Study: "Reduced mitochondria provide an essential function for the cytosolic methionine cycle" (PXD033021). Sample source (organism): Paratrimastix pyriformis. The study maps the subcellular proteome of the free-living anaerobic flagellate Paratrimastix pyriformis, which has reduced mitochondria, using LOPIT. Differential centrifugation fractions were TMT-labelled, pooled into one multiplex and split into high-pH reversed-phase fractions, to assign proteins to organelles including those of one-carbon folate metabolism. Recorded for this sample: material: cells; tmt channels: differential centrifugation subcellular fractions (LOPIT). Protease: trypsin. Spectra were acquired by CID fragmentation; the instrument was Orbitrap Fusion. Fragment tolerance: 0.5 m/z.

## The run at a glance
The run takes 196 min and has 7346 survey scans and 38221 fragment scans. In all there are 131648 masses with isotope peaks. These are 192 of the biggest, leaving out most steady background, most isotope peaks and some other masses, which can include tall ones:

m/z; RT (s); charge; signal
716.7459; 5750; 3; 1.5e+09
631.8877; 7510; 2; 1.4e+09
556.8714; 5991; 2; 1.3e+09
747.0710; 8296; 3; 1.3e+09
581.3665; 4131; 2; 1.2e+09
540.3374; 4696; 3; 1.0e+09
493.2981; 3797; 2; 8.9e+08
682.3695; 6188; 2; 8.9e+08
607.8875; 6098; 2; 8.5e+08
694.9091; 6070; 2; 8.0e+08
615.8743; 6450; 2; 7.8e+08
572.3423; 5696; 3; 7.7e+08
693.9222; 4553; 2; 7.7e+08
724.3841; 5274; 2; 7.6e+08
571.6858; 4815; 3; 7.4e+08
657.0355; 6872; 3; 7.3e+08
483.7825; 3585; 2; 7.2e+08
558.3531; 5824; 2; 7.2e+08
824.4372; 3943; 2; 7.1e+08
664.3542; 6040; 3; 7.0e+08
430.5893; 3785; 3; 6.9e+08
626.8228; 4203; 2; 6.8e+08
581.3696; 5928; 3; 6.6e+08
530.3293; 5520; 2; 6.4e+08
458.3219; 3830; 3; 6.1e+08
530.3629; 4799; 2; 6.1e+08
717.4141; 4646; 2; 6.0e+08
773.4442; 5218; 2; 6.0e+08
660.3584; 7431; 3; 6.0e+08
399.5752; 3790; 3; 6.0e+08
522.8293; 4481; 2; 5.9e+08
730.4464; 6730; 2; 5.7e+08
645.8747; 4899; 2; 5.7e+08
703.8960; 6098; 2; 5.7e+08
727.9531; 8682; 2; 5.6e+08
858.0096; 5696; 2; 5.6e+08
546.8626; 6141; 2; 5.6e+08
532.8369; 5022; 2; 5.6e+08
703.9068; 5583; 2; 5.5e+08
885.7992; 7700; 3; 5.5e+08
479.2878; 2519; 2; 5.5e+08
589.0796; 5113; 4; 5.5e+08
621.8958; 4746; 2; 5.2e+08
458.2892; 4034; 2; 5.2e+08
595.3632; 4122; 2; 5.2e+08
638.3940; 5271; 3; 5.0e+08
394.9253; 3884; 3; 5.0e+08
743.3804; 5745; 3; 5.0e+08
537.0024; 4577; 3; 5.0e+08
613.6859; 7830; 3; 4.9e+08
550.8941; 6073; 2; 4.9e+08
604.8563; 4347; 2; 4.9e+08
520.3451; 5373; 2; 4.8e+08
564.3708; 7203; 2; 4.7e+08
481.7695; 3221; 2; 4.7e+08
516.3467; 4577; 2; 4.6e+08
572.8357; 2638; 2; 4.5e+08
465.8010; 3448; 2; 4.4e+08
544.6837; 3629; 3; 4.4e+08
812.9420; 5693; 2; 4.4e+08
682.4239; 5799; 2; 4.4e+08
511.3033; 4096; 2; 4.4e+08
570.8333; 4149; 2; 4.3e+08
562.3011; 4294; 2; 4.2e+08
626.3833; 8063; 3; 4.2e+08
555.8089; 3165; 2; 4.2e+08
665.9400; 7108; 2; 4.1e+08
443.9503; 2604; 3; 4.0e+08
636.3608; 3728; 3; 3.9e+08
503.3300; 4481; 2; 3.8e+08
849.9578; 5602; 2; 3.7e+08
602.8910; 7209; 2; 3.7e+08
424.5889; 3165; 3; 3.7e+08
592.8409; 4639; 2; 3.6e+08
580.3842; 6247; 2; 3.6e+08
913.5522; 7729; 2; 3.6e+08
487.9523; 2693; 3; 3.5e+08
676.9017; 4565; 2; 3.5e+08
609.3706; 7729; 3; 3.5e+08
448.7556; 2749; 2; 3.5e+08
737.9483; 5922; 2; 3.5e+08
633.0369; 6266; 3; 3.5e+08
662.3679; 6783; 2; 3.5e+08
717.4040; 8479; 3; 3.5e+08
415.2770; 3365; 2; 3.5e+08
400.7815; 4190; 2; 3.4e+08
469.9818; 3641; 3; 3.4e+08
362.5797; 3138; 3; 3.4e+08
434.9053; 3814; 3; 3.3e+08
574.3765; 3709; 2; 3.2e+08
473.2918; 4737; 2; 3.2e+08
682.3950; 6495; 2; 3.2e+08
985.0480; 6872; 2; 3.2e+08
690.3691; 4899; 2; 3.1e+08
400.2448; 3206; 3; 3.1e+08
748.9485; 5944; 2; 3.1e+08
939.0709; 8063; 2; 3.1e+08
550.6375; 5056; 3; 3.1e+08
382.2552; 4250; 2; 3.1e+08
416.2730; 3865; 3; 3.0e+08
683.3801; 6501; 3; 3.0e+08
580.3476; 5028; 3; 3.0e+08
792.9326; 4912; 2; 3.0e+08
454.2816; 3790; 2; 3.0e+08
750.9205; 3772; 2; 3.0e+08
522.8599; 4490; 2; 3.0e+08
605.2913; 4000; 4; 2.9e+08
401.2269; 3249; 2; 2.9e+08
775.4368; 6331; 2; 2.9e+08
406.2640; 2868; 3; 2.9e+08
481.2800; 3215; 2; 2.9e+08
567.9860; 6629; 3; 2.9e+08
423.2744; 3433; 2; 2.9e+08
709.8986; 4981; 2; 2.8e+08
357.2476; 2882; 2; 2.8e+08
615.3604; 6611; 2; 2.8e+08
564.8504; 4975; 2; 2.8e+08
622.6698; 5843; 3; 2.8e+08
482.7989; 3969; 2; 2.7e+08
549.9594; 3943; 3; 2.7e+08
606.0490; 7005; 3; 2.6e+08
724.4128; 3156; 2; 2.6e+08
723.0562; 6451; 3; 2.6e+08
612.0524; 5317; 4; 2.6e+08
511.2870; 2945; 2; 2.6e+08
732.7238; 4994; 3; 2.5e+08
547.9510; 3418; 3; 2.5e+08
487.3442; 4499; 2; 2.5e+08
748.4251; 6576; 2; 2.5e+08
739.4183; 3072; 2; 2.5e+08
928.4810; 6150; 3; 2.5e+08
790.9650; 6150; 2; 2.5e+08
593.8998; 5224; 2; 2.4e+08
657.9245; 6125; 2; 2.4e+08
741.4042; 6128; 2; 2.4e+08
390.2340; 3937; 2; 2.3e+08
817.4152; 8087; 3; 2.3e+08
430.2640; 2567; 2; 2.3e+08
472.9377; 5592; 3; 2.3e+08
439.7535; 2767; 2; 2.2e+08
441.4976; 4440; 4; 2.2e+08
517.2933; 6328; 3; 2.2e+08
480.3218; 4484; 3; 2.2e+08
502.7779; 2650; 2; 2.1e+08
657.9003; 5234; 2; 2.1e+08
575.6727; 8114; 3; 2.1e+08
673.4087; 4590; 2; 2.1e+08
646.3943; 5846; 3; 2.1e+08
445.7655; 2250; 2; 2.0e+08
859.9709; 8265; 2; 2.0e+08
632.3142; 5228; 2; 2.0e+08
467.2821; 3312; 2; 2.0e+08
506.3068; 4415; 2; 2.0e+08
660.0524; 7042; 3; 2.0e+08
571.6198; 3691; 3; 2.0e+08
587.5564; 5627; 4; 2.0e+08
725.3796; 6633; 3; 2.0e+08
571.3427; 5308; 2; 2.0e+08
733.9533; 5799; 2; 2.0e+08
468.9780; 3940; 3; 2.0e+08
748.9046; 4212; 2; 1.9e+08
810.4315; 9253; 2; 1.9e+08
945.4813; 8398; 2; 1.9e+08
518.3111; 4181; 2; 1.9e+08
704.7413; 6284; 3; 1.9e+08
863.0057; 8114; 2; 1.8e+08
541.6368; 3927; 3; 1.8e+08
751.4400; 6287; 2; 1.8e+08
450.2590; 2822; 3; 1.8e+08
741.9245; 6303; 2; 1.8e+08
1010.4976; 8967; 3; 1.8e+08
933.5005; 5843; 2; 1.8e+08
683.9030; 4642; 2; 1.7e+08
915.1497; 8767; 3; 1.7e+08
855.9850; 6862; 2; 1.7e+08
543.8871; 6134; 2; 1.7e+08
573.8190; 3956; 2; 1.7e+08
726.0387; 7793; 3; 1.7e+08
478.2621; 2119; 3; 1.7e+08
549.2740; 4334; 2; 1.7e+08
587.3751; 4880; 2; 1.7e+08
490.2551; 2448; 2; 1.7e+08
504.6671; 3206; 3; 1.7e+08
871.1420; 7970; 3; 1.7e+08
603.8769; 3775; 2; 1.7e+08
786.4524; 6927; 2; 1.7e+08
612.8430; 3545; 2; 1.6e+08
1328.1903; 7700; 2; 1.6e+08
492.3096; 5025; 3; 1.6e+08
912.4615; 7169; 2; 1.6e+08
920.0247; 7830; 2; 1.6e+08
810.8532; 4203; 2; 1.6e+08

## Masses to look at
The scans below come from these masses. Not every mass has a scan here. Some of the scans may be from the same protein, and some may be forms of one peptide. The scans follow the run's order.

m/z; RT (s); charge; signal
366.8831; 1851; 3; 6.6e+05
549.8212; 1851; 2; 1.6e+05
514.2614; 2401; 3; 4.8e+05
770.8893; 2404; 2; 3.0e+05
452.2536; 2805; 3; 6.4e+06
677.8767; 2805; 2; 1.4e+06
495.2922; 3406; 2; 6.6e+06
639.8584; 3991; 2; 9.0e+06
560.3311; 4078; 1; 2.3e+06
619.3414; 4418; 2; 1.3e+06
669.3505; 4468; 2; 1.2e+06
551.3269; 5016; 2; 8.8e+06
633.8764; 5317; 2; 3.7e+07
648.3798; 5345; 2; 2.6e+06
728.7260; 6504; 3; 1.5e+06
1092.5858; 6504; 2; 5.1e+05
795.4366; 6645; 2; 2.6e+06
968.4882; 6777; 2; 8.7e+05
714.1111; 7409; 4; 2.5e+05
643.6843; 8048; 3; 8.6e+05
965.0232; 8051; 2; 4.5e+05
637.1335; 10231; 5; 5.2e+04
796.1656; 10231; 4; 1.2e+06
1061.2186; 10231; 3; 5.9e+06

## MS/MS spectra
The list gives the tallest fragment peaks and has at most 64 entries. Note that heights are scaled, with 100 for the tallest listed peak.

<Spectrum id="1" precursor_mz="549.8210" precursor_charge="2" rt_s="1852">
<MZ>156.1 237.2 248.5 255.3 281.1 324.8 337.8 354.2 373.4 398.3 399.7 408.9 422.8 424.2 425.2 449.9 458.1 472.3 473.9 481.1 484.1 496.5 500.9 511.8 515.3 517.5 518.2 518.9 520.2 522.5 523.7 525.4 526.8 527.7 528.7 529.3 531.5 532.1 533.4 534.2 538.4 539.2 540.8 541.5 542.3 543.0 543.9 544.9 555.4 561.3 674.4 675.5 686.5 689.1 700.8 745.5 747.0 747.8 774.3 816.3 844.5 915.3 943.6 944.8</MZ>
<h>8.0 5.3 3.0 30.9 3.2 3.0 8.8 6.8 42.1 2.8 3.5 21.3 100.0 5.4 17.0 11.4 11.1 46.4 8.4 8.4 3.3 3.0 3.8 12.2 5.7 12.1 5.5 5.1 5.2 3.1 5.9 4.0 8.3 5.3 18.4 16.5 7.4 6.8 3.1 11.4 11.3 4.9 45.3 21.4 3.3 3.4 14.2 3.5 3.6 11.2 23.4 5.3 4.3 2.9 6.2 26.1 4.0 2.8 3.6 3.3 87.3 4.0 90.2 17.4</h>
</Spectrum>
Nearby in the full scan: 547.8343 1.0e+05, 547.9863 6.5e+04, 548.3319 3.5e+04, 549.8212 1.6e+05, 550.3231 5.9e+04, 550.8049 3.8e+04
Interpretation: (+229.16)-GHHLAVVH
Estimated probability: 99%
Not ruled out: none found
Annotation: y1 (156.1), y2 (255.3), y3 (354.2), y4 (425.2), y5 (538.4), b2 (424.2), b3 (561.3), b4 (674.4), b4^2 (337.8), b5 (745.5), b5^2 (373.4), b6 (844.5), b6^2 (422.8), b7 (943.6), b7^2 (472.3), y2-H2O (237.2), a3 (533.4), prec-H2O^2 (540.8), b7 13C (944.8)

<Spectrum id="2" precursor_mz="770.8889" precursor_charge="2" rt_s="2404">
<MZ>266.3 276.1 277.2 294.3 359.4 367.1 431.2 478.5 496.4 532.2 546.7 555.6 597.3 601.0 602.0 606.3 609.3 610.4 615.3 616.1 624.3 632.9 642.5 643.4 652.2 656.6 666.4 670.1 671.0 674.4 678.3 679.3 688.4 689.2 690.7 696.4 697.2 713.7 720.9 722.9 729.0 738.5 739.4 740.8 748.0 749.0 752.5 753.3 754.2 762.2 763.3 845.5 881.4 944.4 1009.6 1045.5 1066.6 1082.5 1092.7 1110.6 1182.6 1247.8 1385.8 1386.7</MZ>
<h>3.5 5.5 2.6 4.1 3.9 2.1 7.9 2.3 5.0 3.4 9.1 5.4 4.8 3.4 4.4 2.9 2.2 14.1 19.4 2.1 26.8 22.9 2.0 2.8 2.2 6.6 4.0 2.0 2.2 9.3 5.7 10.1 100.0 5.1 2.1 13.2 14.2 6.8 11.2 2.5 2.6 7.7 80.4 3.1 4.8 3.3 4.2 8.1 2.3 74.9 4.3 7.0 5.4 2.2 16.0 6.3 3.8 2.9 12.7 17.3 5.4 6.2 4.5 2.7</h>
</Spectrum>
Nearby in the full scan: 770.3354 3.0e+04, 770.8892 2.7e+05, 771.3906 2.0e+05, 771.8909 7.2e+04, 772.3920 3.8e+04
Interpretation: (+229.16)-EHTVANQTHQF
Estimated probability: 99%
Not ruled out: none found
Annotation: y2 (294.3), y3 (431.2), y4 (532.2), y7 (845.5), y9 (1045.5), y10 (1182.6), b1 (359.4), b2 (496.4), b3 (597.3), b4 (696.4), b6 (881.4), b7 (1009.6), b8 (1110.6), b9 (1247.8), b9^2 (624.3), b10^2 (688.4), y2-H2O (276.1), y5-H2O (642.5), y5-NH3 (643.4), b4-H2O (678.3), b8-H2O (1092.7), b9-H2O^2 (615.3), prec-H2O^2 (762.2)

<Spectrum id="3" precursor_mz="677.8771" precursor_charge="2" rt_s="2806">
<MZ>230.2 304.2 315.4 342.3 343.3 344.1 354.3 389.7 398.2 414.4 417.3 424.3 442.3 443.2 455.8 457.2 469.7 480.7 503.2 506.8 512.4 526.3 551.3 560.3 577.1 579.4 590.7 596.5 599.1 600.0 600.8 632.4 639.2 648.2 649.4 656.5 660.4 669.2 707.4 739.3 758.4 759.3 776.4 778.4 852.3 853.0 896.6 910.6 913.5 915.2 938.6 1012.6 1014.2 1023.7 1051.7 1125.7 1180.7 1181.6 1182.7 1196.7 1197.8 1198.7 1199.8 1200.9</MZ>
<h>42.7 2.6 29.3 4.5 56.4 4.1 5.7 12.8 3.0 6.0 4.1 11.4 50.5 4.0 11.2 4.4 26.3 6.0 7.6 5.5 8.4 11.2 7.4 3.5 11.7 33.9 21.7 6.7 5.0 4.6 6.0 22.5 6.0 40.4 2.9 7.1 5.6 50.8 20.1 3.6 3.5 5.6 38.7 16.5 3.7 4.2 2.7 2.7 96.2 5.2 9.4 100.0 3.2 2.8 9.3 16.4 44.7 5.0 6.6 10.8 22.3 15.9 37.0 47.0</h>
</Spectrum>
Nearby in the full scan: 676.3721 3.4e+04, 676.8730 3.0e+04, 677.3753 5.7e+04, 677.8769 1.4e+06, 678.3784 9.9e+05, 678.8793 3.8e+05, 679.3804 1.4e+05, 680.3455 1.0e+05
Interpretation: (+229.16)-IVHQAC(+57.02)IER
Estimated probability: 99%
Not ruled out: none found
Annotation: y2 (304.2), y3 (417.3), y4 (577.1), y5 (648.2), y6 (776.4), y7 (913.5), y7^2 (457.2), y8 (1012.6), y8^2 (506.8), b1 (343.3), b2 (442.3), b3 (579.4), b4 (707.4), b5 (778.4), b5^2 (389.7), b6 (938.6), b6^2 (469.7), b7 (1051.7), b7^2 (526.3), b8 (1180.7), y4-NH3 (560.3), y6-H2O (758.4), y6-NH3 (759.3), b2-H2O (424.3), a1 (315.4), a2 (414.4), a3 (551.3), a6 (910.6), prec-H2O^2 (669.2), b2 13C (443.2), b8 13C (1181.6)

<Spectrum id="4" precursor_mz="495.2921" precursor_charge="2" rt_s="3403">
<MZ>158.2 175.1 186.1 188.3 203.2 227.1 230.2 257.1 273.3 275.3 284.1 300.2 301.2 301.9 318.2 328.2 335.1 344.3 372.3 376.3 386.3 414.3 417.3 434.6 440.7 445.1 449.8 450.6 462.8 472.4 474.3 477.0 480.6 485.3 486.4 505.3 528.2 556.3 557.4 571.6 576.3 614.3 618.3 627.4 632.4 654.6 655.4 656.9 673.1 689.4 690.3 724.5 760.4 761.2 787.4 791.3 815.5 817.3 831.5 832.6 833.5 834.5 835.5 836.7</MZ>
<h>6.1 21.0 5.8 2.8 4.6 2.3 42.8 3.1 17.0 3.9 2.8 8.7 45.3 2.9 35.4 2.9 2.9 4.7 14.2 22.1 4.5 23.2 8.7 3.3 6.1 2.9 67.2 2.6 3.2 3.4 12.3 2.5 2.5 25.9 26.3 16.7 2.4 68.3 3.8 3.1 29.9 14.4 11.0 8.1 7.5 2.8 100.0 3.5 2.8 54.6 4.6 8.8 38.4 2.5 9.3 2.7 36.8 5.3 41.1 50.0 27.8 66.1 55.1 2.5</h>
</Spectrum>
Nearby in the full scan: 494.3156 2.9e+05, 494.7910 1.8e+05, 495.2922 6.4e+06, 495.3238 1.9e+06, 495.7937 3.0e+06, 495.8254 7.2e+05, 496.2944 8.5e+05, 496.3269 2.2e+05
Interpretation: (+229.16)-ALAAVC(+57.02)R
Estimated probability: 99%
Not ruled out: none found
Annotation: y1 (175.1), y2 (335.1), y4 (505.3), y5 (576.3), y6 (689.4), b1 (301.2), b2 (414.3), b3 (485.3), b4 (556.3), b5 (655.4), b6 (815.5), y1-NH3 (158.2), y3-NH3 (417.3), a1 (273.3), a2 (386.3), a5 (627.4), prec-H2O^2 (486.4), b4 13C (557.4), y6 13C (690.3)

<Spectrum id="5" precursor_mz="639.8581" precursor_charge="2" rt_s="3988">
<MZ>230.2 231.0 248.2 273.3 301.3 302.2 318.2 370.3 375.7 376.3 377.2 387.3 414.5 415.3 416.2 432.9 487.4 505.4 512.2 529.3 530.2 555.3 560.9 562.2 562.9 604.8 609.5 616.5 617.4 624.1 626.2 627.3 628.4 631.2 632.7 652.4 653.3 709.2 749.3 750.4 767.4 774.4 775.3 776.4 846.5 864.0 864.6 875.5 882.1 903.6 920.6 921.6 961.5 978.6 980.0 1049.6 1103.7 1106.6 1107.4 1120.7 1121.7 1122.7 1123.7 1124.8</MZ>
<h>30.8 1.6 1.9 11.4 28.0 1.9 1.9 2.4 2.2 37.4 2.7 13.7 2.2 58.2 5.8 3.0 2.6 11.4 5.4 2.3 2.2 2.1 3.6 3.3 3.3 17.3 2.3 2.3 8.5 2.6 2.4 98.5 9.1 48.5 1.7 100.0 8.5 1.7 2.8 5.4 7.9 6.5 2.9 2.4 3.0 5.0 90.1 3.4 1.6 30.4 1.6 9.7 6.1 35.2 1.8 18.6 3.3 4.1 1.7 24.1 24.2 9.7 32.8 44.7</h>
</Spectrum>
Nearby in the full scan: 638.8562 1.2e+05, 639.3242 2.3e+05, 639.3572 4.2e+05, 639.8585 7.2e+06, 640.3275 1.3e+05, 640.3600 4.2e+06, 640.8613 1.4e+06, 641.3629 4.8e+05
Interpretation: (+229.16)-ANPDFEK(+229.16)
Estimated probability: 99%
Not ruled out: none found
Annotation: y1 (376.3), y2 (505.4), y3 (652.4), y4 (767.4), y5 (864.6), y5^2 (432.9), y6 (978.6), b1 (301.3), b2 (415.3), b3 (512.2), b4 (627.3), b5 (774.4), b6 (903.6), y2-H2O (487.4), y4-NH3 (750.4), y5-H2O (846.5), y6-NH3 (961.5), b4-H2O (609.5), a1 (273.3), a2 (387.3), a6 (875.5), prec-H2O^2 (631.2), y1 13C (377.2), b2 13C (416.2), b4 13C (628.4), y3 13C (653.3), b5 13C (775.3)

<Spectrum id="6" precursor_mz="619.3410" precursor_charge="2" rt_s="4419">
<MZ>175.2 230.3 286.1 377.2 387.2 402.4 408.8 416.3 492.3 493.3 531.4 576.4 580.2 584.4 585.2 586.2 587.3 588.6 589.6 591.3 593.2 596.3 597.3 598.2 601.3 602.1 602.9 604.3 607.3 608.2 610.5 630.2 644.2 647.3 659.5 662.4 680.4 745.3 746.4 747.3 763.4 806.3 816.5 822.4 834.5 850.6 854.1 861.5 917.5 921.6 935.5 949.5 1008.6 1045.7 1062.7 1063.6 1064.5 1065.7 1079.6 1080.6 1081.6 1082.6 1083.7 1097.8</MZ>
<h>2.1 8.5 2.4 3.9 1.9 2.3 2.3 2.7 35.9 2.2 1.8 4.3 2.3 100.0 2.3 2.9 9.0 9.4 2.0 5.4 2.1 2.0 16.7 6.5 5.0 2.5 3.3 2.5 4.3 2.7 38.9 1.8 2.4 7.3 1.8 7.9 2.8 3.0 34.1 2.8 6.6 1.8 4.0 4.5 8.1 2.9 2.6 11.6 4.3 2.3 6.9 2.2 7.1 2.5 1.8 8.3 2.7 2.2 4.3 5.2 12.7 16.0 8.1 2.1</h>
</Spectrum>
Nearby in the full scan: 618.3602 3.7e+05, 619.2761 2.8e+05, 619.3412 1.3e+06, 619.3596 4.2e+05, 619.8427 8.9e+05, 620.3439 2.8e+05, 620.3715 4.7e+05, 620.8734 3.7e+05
Interpretation: (+229.16)-FDVATATQR
Estimated probability: 99%
Not ruled out: none found
Annotation: y1 (175.2), y5 (576.4), y6 (647.3), y7 (746.4), y8 (861.5), b1 (377.2), b2 (492.3), b3 (591.3), b4 (662.4), b5 (763.4), b6 (834.5), b7 (935.5), b8 (1063.6), y2-NH3 (286.1), b6-H2O (816.5), b7-H2O (917.5), b8-H2O (1045.7), prec-H2O^2 (610.5), b2 13C (493.3), y7 13C (747.3), b8 13C (1064.5)

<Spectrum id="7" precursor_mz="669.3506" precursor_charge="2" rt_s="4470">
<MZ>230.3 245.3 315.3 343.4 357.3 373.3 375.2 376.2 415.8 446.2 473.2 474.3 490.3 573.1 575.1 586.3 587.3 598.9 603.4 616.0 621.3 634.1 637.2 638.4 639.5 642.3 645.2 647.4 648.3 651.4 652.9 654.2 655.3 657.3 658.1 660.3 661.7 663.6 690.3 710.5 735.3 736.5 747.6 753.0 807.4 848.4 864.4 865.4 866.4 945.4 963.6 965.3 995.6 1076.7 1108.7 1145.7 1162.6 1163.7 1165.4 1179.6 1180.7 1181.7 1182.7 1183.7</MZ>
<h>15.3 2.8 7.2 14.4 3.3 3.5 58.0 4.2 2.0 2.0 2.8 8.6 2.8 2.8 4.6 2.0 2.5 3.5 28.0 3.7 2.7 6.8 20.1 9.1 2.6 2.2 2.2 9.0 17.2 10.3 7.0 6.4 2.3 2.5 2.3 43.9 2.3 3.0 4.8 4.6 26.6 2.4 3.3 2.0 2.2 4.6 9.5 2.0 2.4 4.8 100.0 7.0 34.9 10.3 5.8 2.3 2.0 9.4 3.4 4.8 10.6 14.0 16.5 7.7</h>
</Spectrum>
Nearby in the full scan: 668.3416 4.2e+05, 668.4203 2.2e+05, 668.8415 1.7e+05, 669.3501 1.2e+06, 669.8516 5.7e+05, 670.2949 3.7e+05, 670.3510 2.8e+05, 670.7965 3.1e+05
Interpretation: (+229.16)-IMESGTDLSR
Estimated probability: 99%
Not ruled out: none found
Annotation: y3 (375.2), y4 (490.3), y6 (648.3), y7 (735.3), y8 (864.4), y9 (995.6), b1 (343.4), b2 (474.3), b3 (603.4), b4 (690.3), b5 (747.6), b6 (848.4), b7 (963.6), b8 (1076.7), b9 (1163.7), y2-NH3 (245.3), y3-H2O (357.3), y4-NH3 (473.2), b7-H2O (945.4), a1 (315.3), a2 (446.2), prec-H2O^2 (660.3), y3 13C (376.2), y7 13C (736.5), y8 13C (865.4)

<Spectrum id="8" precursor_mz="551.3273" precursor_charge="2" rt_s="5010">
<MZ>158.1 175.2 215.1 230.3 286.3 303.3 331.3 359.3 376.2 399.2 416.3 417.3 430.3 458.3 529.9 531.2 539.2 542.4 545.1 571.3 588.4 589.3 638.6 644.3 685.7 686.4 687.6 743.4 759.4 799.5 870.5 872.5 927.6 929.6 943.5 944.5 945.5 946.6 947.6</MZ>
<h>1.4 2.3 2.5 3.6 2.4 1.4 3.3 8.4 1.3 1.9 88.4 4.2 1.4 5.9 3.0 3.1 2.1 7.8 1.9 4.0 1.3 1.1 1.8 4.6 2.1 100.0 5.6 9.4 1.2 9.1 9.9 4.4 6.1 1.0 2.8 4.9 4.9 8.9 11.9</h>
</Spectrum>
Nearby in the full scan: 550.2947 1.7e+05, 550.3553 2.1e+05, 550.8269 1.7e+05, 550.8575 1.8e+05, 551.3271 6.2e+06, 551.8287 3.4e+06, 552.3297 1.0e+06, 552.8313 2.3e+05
Interpretation: (+229.16)-EVLDIAGR
Estimated probability: 99%
Not ruled out: none found
Annotation: y1 (175.2), y4 (416.3), y5 (531.2), y6 (644.3), y7 (743.4), b1 (359.3), b2 (458.3), b3 (571.3), b4 (686.4), b5 (799.5), b6 (870.5), b7 (927.6), y2-NH3 (215.1), a1 (331.3), a2 (430.3), prec-H2O^2 (542.4), y4 13C (417.3)

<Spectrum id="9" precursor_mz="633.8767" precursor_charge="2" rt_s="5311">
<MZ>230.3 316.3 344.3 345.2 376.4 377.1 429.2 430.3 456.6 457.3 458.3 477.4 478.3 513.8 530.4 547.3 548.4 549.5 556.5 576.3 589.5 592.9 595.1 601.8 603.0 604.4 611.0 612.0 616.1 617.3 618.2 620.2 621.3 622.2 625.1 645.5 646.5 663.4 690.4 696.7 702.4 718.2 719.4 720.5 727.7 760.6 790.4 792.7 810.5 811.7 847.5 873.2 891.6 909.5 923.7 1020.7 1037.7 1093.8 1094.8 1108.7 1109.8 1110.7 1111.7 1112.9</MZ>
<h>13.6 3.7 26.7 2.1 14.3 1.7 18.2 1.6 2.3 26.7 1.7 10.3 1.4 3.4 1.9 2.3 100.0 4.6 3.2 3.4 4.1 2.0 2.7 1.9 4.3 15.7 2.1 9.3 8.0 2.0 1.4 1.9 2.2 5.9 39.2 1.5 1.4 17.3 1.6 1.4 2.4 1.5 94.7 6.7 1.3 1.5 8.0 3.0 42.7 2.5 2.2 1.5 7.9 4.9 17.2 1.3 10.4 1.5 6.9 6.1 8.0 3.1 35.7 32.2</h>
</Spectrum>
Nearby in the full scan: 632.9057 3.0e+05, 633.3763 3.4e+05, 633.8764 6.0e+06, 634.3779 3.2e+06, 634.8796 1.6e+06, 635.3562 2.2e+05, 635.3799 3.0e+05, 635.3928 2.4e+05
Interpretation: (+229.16)-NIFDATK(+229.16)
Estimated probability: 99%
Not ruled out: none found
Annotation: y1 (376.4), y2 (477.4), y3 (548.4), y4 (663.4), y5 (810.5), y6 (923.7), b1 (344.3), b2 (457.3), b3 (604.4), b4 (719.4), b5 (790.4), b6 (891.6), b4-NH3 (702.4), a1 (316.3), a2 (429.2), a3 (576.3), prec-H2O^2 (625.1), b2 13C (458.3), y2 13C (478.3), y3 13C (549.5), b4 13C (720.5)

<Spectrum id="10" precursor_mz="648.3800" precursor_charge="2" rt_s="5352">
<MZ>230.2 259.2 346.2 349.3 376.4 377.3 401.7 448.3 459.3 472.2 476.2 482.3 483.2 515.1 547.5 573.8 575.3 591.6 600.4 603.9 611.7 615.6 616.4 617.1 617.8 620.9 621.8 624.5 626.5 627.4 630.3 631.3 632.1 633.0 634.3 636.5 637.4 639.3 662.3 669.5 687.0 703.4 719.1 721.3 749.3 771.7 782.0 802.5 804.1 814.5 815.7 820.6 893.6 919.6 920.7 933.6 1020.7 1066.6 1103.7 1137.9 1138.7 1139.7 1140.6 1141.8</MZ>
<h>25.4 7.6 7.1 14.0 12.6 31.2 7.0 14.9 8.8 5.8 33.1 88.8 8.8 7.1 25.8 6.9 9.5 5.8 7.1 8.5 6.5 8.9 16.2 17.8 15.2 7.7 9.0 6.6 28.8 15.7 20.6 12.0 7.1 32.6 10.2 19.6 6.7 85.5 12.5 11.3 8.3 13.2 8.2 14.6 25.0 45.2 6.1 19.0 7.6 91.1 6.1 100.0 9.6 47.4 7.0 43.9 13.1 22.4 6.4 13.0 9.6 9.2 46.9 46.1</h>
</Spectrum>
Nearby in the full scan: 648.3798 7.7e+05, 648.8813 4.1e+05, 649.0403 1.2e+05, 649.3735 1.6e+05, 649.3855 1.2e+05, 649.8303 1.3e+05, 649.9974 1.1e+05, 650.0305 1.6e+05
Interpretation: (+229.16)-FVASSVISTR
Estimated probability: 99%
Not ruled out: none found
Annotation: y5 (575.3), y6 (662.3), y7 (749.3), y9 (919.6), b1 (377.3), b3 (547.5), b4 (634.3), b7 (933.6), b8 (1020.7), y2-NH3 (259.2), y3-NH3 (346.2), b4-H2O (616.4), b5-H2O (703.4), b9-H2O (1103.7), a1 (349.3), a2 (448.3), y4 or b2 (476.2), b6-H2O or y8-H2O (802.5), y8 or b6 (820.6), prec-H2O^2 (639.3), y9 13C (920.7)

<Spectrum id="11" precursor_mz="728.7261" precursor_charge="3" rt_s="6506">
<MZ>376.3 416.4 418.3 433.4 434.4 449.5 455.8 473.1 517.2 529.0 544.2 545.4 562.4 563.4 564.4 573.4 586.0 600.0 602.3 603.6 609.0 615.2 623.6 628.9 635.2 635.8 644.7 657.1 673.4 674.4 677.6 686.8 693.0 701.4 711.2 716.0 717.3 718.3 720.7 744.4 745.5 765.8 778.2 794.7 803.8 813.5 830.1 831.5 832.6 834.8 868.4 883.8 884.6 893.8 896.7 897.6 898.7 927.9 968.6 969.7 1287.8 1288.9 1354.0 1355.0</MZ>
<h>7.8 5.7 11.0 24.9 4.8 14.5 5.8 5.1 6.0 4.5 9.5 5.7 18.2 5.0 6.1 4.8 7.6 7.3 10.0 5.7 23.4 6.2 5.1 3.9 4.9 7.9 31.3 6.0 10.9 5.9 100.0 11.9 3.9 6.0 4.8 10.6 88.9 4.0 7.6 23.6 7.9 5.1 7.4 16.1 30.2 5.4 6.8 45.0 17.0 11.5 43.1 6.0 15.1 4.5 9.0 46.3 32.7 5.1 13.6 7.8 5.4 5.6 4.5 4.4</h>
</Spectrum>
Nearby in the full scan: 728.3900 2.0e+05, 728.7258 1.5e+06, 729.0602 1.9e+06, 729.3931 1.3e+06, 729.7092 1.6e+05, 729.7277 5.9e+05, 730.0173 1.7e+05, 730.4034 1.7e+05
Interpretation: (+229.16)-SDAVAASPC(+57.02)GAAPVALVSVGR
Estimated probability: 99%
Not ruled out: none found
Annotation: y4 (418.3), y7 (701.4), y9 (897.6), y9^2 (449.5), y10 (968.6), y13^2 (628.9), y14^2 (677.6), b4 (602.3), b5 (673.4), b6 (744.4), b7 (831.5), b10^2 (573.4), b11^2 (609.0), b12^2 (644.7), b13^2 (693.0), b16^2 (834.8), b7-H2O (813.5), b10-H2O^2 (564.4), b5 13C (674.4), b6 13C (745.5), b7 13C (832.6), y9 13C (898.7), y10 13C (969.7)

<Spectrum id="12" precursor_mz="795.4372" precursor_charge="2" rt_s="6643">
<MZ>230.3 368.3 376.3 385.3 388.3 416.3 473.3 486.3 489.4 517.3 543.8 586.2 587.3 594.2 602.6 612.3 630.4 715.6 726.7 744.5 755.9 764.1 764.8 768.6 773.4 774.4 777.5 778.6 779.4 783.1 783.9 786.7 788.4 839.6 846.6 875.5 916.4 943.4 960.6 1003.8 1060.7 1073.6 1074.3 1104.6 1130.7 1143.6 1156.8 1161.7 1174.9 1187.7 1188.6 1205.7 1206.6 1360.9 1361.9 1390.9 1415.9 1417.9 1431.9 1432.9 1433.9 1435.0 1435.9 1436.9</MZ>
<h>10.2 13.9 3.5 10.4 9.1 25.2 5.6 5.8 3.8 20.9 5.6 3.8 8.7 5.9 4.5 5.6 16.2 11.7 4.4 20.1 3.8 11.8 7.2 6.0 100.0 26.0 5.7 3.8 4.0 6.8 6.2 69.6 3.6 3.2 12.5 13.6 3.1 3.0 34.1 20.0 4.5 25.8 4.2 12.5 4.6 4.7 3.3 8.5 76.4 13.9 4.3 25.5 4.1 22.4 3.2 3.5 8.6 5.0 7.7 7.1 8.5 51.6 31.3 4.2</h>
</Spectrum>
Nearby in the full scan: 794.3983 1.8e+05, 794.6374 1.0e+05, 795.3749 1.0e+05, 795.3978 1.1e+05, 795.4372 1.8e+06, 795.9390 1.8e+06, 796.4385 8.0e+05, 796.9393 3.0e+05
Interpretation: (+229.16)-WTINMQTTPLR
Estimated probability: 99%
Not ruled out: none found
Annotation: y3 (385.3), y4 (486.3), y5 (587.3), y6 (715.6), y7 (846.6), y8 (960.6), y9 (1073.6), y10 (1174.9), b1 (416.3), b2 (517.3), b3 (630.4), b4 (744.5), b5 (875.5), b6 (1003.8), b7 (1104.6), b8 (1205.7), b10 (1415.9), y3-NH3 (368.3), y8-NH3 (943.4), b3-H2O (612.3), b8-H2O (1187.7), a1 (388.3), a2 (489.4), a3 (602.6), prec-H2O^2 (786.7), b8 13C (1206.6)

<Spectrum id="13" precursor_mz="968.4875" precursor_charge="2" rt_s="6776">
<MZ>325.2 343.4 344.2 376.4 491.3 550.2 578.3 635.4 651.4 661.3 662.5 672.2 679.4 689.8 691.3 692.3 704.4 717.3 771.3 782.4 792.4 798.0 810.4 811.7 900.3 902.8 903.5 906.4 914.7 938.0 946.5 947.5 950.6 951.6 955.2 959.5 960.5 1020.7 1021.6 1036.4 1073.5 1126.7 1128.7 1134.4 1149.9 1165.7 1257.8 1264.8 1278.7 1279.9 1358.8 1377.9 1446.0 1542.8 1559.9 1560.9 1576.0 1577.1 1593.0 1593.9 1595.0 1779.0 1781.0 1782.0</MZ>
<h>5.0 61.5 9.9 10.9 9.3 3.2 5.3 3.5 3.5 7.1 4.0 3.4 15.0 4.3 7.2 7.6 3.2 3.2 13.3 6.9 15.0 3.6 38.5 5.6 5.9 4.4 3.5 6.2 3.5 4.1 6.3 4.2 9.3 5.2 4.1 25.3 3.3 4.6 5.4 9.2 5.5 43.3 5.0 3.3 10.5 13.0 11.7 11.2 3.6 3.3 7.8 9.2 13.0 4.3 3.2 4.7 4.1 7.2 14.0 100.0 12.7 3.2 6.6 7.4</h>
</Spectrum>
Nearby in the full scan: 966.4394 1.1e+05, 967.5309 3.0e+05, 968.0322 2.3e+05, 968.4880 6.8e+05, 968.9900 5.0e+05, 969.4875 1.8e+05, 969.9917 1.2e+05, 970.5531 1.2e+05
Interpretation: (+229.16)-NFSTMPEEVLTDPAR
Estimated probability: 99%
Not ruled out: none found
Annotation: y3 (343.4), y7 (771.3), y10 (1126.7), y11 (1257.8), y12 (1358.8), y13 (1446.0), y14 (1593.0), b2 (491.3), b3 (578.3), b4 (679.4), b5 (810.4), b7 (1036.4), b8 (1165.7), b9 (1264.8), b10 (1377.9), b12 (1593.9), y3-H2O (325.2), b4-H2O (661.3), b5-H2O (792.4), b12-NH3 (1577.1), a4 (651.4), a5 (782.4), prec-H2O^2 (959.5), b12 13C (1595.0)

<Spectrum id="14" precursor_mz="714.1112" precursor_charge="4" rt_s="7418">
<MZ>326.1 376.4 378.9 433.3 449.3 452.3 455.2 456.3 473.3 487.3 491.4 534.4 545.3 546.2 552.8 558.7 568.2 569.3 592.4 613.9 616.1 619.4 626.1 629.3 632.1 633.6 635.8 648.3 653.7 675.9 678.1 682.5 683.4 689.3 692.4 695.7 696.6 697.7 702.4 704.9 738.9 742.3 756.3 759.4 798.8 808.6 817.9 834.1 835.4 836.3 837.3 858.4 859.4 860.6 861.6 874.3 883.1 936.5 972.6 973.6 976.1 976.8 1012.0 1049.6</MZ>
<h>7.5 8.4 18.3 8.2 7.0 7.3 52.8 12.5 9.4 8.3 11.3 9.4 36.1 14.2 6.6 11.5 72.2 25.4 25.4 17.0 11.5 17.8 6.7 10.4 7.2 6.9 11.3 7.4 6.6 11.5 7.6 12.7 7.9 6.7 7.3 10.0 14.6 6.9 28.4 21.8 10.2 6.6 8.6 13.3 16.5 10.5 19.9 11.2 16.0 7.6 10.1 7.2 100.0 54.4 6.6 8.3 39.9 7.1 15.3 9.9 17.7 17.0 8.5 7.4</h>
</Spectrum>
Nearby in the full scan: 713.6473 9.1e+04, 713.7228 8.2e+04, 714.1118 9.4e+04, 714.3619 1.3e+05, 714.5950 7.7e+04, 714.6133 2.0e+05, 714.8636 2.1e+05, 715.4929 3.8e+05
Interpretation: (+229.16)-YLLHFGEPAPYVGYDALGDHFSR
Estimated probability: 99%
Not ruled out: none found
Annotation: y14^2 (798.8), y16^2 (883.1), y17^3 (632.1), y18^2 (976.1), y19^2 (1049.6), b4 (756.3), b4^2 (378.9), b7^2 (545.3), b9^2 (629.3), b10^2 (678.1), b11^2 (759.4), b13^2 (837.3), b15^2 (976.8), b16^2 (1012.0), b3 or y11^2 (619.4)

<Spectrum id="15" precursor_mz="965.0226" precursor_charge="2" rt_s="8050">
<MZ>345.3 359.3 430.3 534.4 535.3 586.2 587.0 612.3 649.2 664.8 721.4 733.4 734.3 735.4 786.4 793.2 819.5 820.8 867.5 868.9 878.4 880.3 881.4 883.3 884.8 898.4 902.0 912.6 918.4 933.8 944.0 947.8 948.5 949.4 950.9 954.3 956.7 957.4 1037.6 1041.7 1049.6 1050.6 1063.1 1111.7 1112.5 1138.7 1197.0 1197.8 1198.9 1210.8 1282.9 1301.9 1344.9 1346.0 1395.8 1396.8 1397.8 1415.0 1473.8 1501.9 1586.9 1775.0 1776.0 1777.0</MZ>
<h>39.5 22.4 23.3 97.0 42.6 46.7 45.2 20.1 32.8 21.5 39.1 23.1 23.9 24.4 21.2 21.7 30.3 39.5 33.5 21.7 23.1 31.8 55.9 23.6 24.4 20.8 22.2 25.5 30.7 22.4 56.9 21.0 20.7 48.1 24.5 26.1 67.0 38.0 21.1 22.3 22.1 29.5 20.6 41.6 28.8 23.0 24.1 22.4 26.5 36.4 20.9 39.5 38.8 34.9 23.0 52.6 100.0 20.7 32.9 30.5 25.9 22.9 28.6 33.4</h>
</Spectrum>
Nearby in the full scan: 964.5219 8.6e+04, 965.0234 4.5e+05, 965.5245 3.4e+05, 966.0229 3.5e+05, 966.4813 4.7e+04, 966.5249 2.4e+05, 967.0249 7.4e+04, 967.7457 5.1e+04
Interpretation: (+229.16)-DIQFFTEVADASK(+229.16)
Estimated probability: 99%
Not ruled out: none found
Annotation: y3 (534.4), y4 (649.2), y6 (819.5), y7 (948.5), y8 (1049.6), y12^2 (793.2), b1 (345.3), b3 (586.2), b4 (733.4), b5 (880.3), b10 (1395.8), y1-NH3 (359.3), a2 (430.3), y3 13C (535.3)

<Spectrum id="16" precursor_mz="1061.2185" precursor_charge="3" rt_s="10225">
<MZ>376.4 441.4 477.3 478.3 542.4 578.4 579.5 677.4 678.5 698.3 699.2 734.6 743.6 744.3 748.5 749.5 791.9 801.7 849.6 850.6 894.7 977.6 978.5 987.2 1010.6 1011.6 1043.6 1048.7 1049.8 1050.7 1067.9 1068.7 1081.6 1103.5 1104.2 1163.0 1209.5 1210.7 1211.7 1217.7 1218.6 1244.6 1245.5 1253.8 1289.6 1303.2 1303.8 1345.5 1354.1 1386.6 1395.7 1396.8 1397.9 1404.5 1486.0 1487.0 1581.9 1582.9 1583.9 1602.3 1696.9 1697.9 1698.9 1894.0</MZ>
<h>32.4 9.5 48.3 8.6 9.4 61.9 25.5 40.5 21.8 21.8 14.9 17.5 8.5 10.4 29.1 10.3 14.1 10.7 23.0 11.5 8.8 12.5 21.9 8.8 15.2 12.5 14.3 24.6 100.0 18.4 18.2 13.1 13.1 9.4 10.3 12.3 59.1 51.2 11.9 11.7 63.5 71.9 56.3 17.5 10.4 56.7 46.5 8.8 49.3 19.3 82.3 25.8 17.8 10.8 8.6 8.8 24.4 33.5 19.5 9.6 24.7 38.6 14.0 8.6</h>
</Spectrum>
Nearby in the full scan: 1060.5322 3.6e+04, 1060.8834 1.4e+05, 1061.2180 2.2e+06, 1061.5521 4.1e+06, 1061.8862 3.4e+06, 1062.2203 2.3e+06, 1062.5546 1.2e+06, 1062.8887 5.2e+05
Interpretation: (+229.16)-FNDQFEAQWWDPVQLAQTAVTTK(+229.16)
Estimated probability: 99%
Not ruled out: none found
Annotation: y1 (376.4), y2 (477.3), y3 (578.4), y4 (677.4), y5 (748.5), y6 (849.6), y7 (977.6), y8 (1048.7), y12 (1486.0), y12^2 (743.6), y15^2 (987.2), b5^2 (441.4), b6 (1010.6), b7 (1081.6), b8 (1209.5), b9 (1395.7), b10 (1581.9), b11 (1696.9), b15^2 (1067.9), b16^2 (1103.5), b18^2 (1217.7), b4 or y12-H2O^2 (734.6), y15-NH3^2 or y15-H2O^2 (978.5), y2 13C (478.3), y3 13C (579.5), y4 13C (678.5), y5 13C (749.5), y6 13C (850.6), b6 13C (1011.6), b8 13C (1210.7), b9 13C (1396.8), y12 13C (1487.0)

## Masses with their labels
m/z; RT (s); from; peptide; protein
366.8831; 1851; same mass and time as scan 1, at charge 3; (+229.16)-GHHLAVVH; Eukaryotic translation initiation factor 3 subunit B (A0ABQ8UJ95)
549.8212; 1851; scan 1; (+229.16)-GHHLAVVH; Eukaryotic translation initiation factor 3 subunit B (A0ABQ8UJ95)
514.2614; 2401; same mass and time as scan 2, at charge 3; (+229.16)-EHTVANQTHQF; Eukaryotic translation initiation factor 3 subunit B (A0ABQ8UJ95)
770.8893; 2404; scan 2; (+229.16)-EHTVANQTHQF; Eukaryotic translation initiation factor 3 subunit B (A0ABQ8UJ95)
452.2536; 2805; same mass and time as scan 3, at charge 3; (+229.16)-IVHQAC(+57.02)IER; Methionine aminopeptidase 1 (A0ABQ8UGX0)
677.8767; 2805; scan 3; (+229.16)-IVHQAC(+57.02)IER; Methionine aminopeptidase 1 (A0ABQ8UGX0)
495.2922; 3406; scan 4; (+229.16)-ALAAVC(+57.02)R; FACT complex subunit (A0ABQ8UM38)
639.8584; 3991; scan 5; (+229.16)-ANPDFEK(+229.16); FACT complex subunit (A0ABQ8UM38)
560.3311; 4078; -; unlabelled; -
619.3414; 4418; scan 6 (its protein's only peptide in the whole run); (+229.16)-FDVATATQR; Zinc phosphodiesterase ELAC protein 1 (A0ABQ8UGS1) (rests on one peptide)
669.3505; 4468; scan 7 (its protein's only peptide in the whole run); (+229.16)-IMESGTDLSR; CCR4-NOT transcription complex subunit 9 (A0ABQ8UEQ3) (rests on one peptide)
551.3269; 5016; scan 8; (+229.16)-EVLDIAGR; Methionine aminopeptidase 1 (A0ABQ8UGX0)
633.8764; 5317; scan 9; (+229.16)-NIFDATK(+229.16); Eukaryotic translation initiation factor 3 subunit B (A0ABQ8UJ95)
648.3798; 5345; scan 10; (+229.16)-FVASSVISTR; Eukaryotic translation initiation factor 3 subunit B (A0ABQ8UJ95)
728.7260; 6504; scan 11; (+229.16)-SDAVAASPC(+57.02)GAAPVALVSVGR; Ubiquitin-like modifier-activating enzyme 5 (A0ABQ8ULP4)
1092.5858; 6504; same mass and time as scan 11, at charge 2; (+229.16)-SDAVAASPC(+57.02)GAAPVALVSVGR; Ubiquitin-like modifier-activating enzyme 5 (A0ABQ8ULP4)
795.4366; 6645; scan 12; (+229.16)-WTINMQTTPLR; Eukaryotic translation initiation factor 3 subunit B (A0ABQ8UJ95)
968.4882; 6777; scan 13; (+229.16)-NFSTMPEEVLTDPAR; Methionine aminopeptidase 1 (A0ABQ8UGX0)
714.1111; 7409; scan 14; (+229.16)-YLLHFGEPAPYVGYDALGDHFSR; Ubiquitin-like modifier-activating enzyme 5 (A0ABQ8ULP4)
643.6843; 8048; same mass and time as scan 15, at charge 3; (+229.16)-DIQFFTEVADASK(+229.16); FACT complex subunit (A0ABQ8UM38)
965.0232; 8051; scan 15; (+229.16)-DIQFFTEVADASK(+229.16); FACT complex subunit (A0ABQ8UM38)
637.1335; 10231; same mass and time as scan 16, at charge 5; (+229.16)-FNDQFEAQWWDPVQLAQTAVTTK(+229.16); Eukaryotic translation initiation factor 3 subunit B (A0ABQ8UJ95)
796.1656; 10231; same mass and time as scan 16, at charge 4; (+229.16)-FNDQFEAQWWDPVQLAQTAVTTK(+229.16); Eukaryotic translation initiation factor 3 subunit B (A0ABQ8UJ95)
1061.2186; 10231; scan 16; (+229.16)-FNDQFEAQWWDPVQLAQTAVTTK(+229.16); Eukaryotic translation initiation factor 3 subunit B (A0ABQ8UJ95)

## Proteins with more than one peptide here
- Scans 1, 2, 9, 10, 12 and 16: 6 peptides of Eukaryotic translation initiation factor 3 subunit B (PAPYR_5684, A0ABQ8UJ95). These scans cover residues 160-182, 314-324, 401-407, 466-473, 532-542 and 554-563 of its 745 residues.
- Scans 3, 8 and 13: 3 peptides of Methionine aminopeptidase 1 (PAPYR_6293, A0ABQ8UGX0). These scans cover residues 144-151, 165-173 and 358-372 of its 400 residues.
- Scans 4, 5 and 15: 3 peptides of FACT complex subunit (PAPYR_6501, A0ABQ8UM38). These scans cover residues 111-117, 248-260 and 384-390 of its 433 residues.
- Scans 11 and 14: 2 peptides of Ubiquitin-like modifier-activating enzyme 5 (PAPYR_6723, A0ABQ8ULP4). These scans cover residues 2620-2642 and 2719-2739 of its 2786 residues.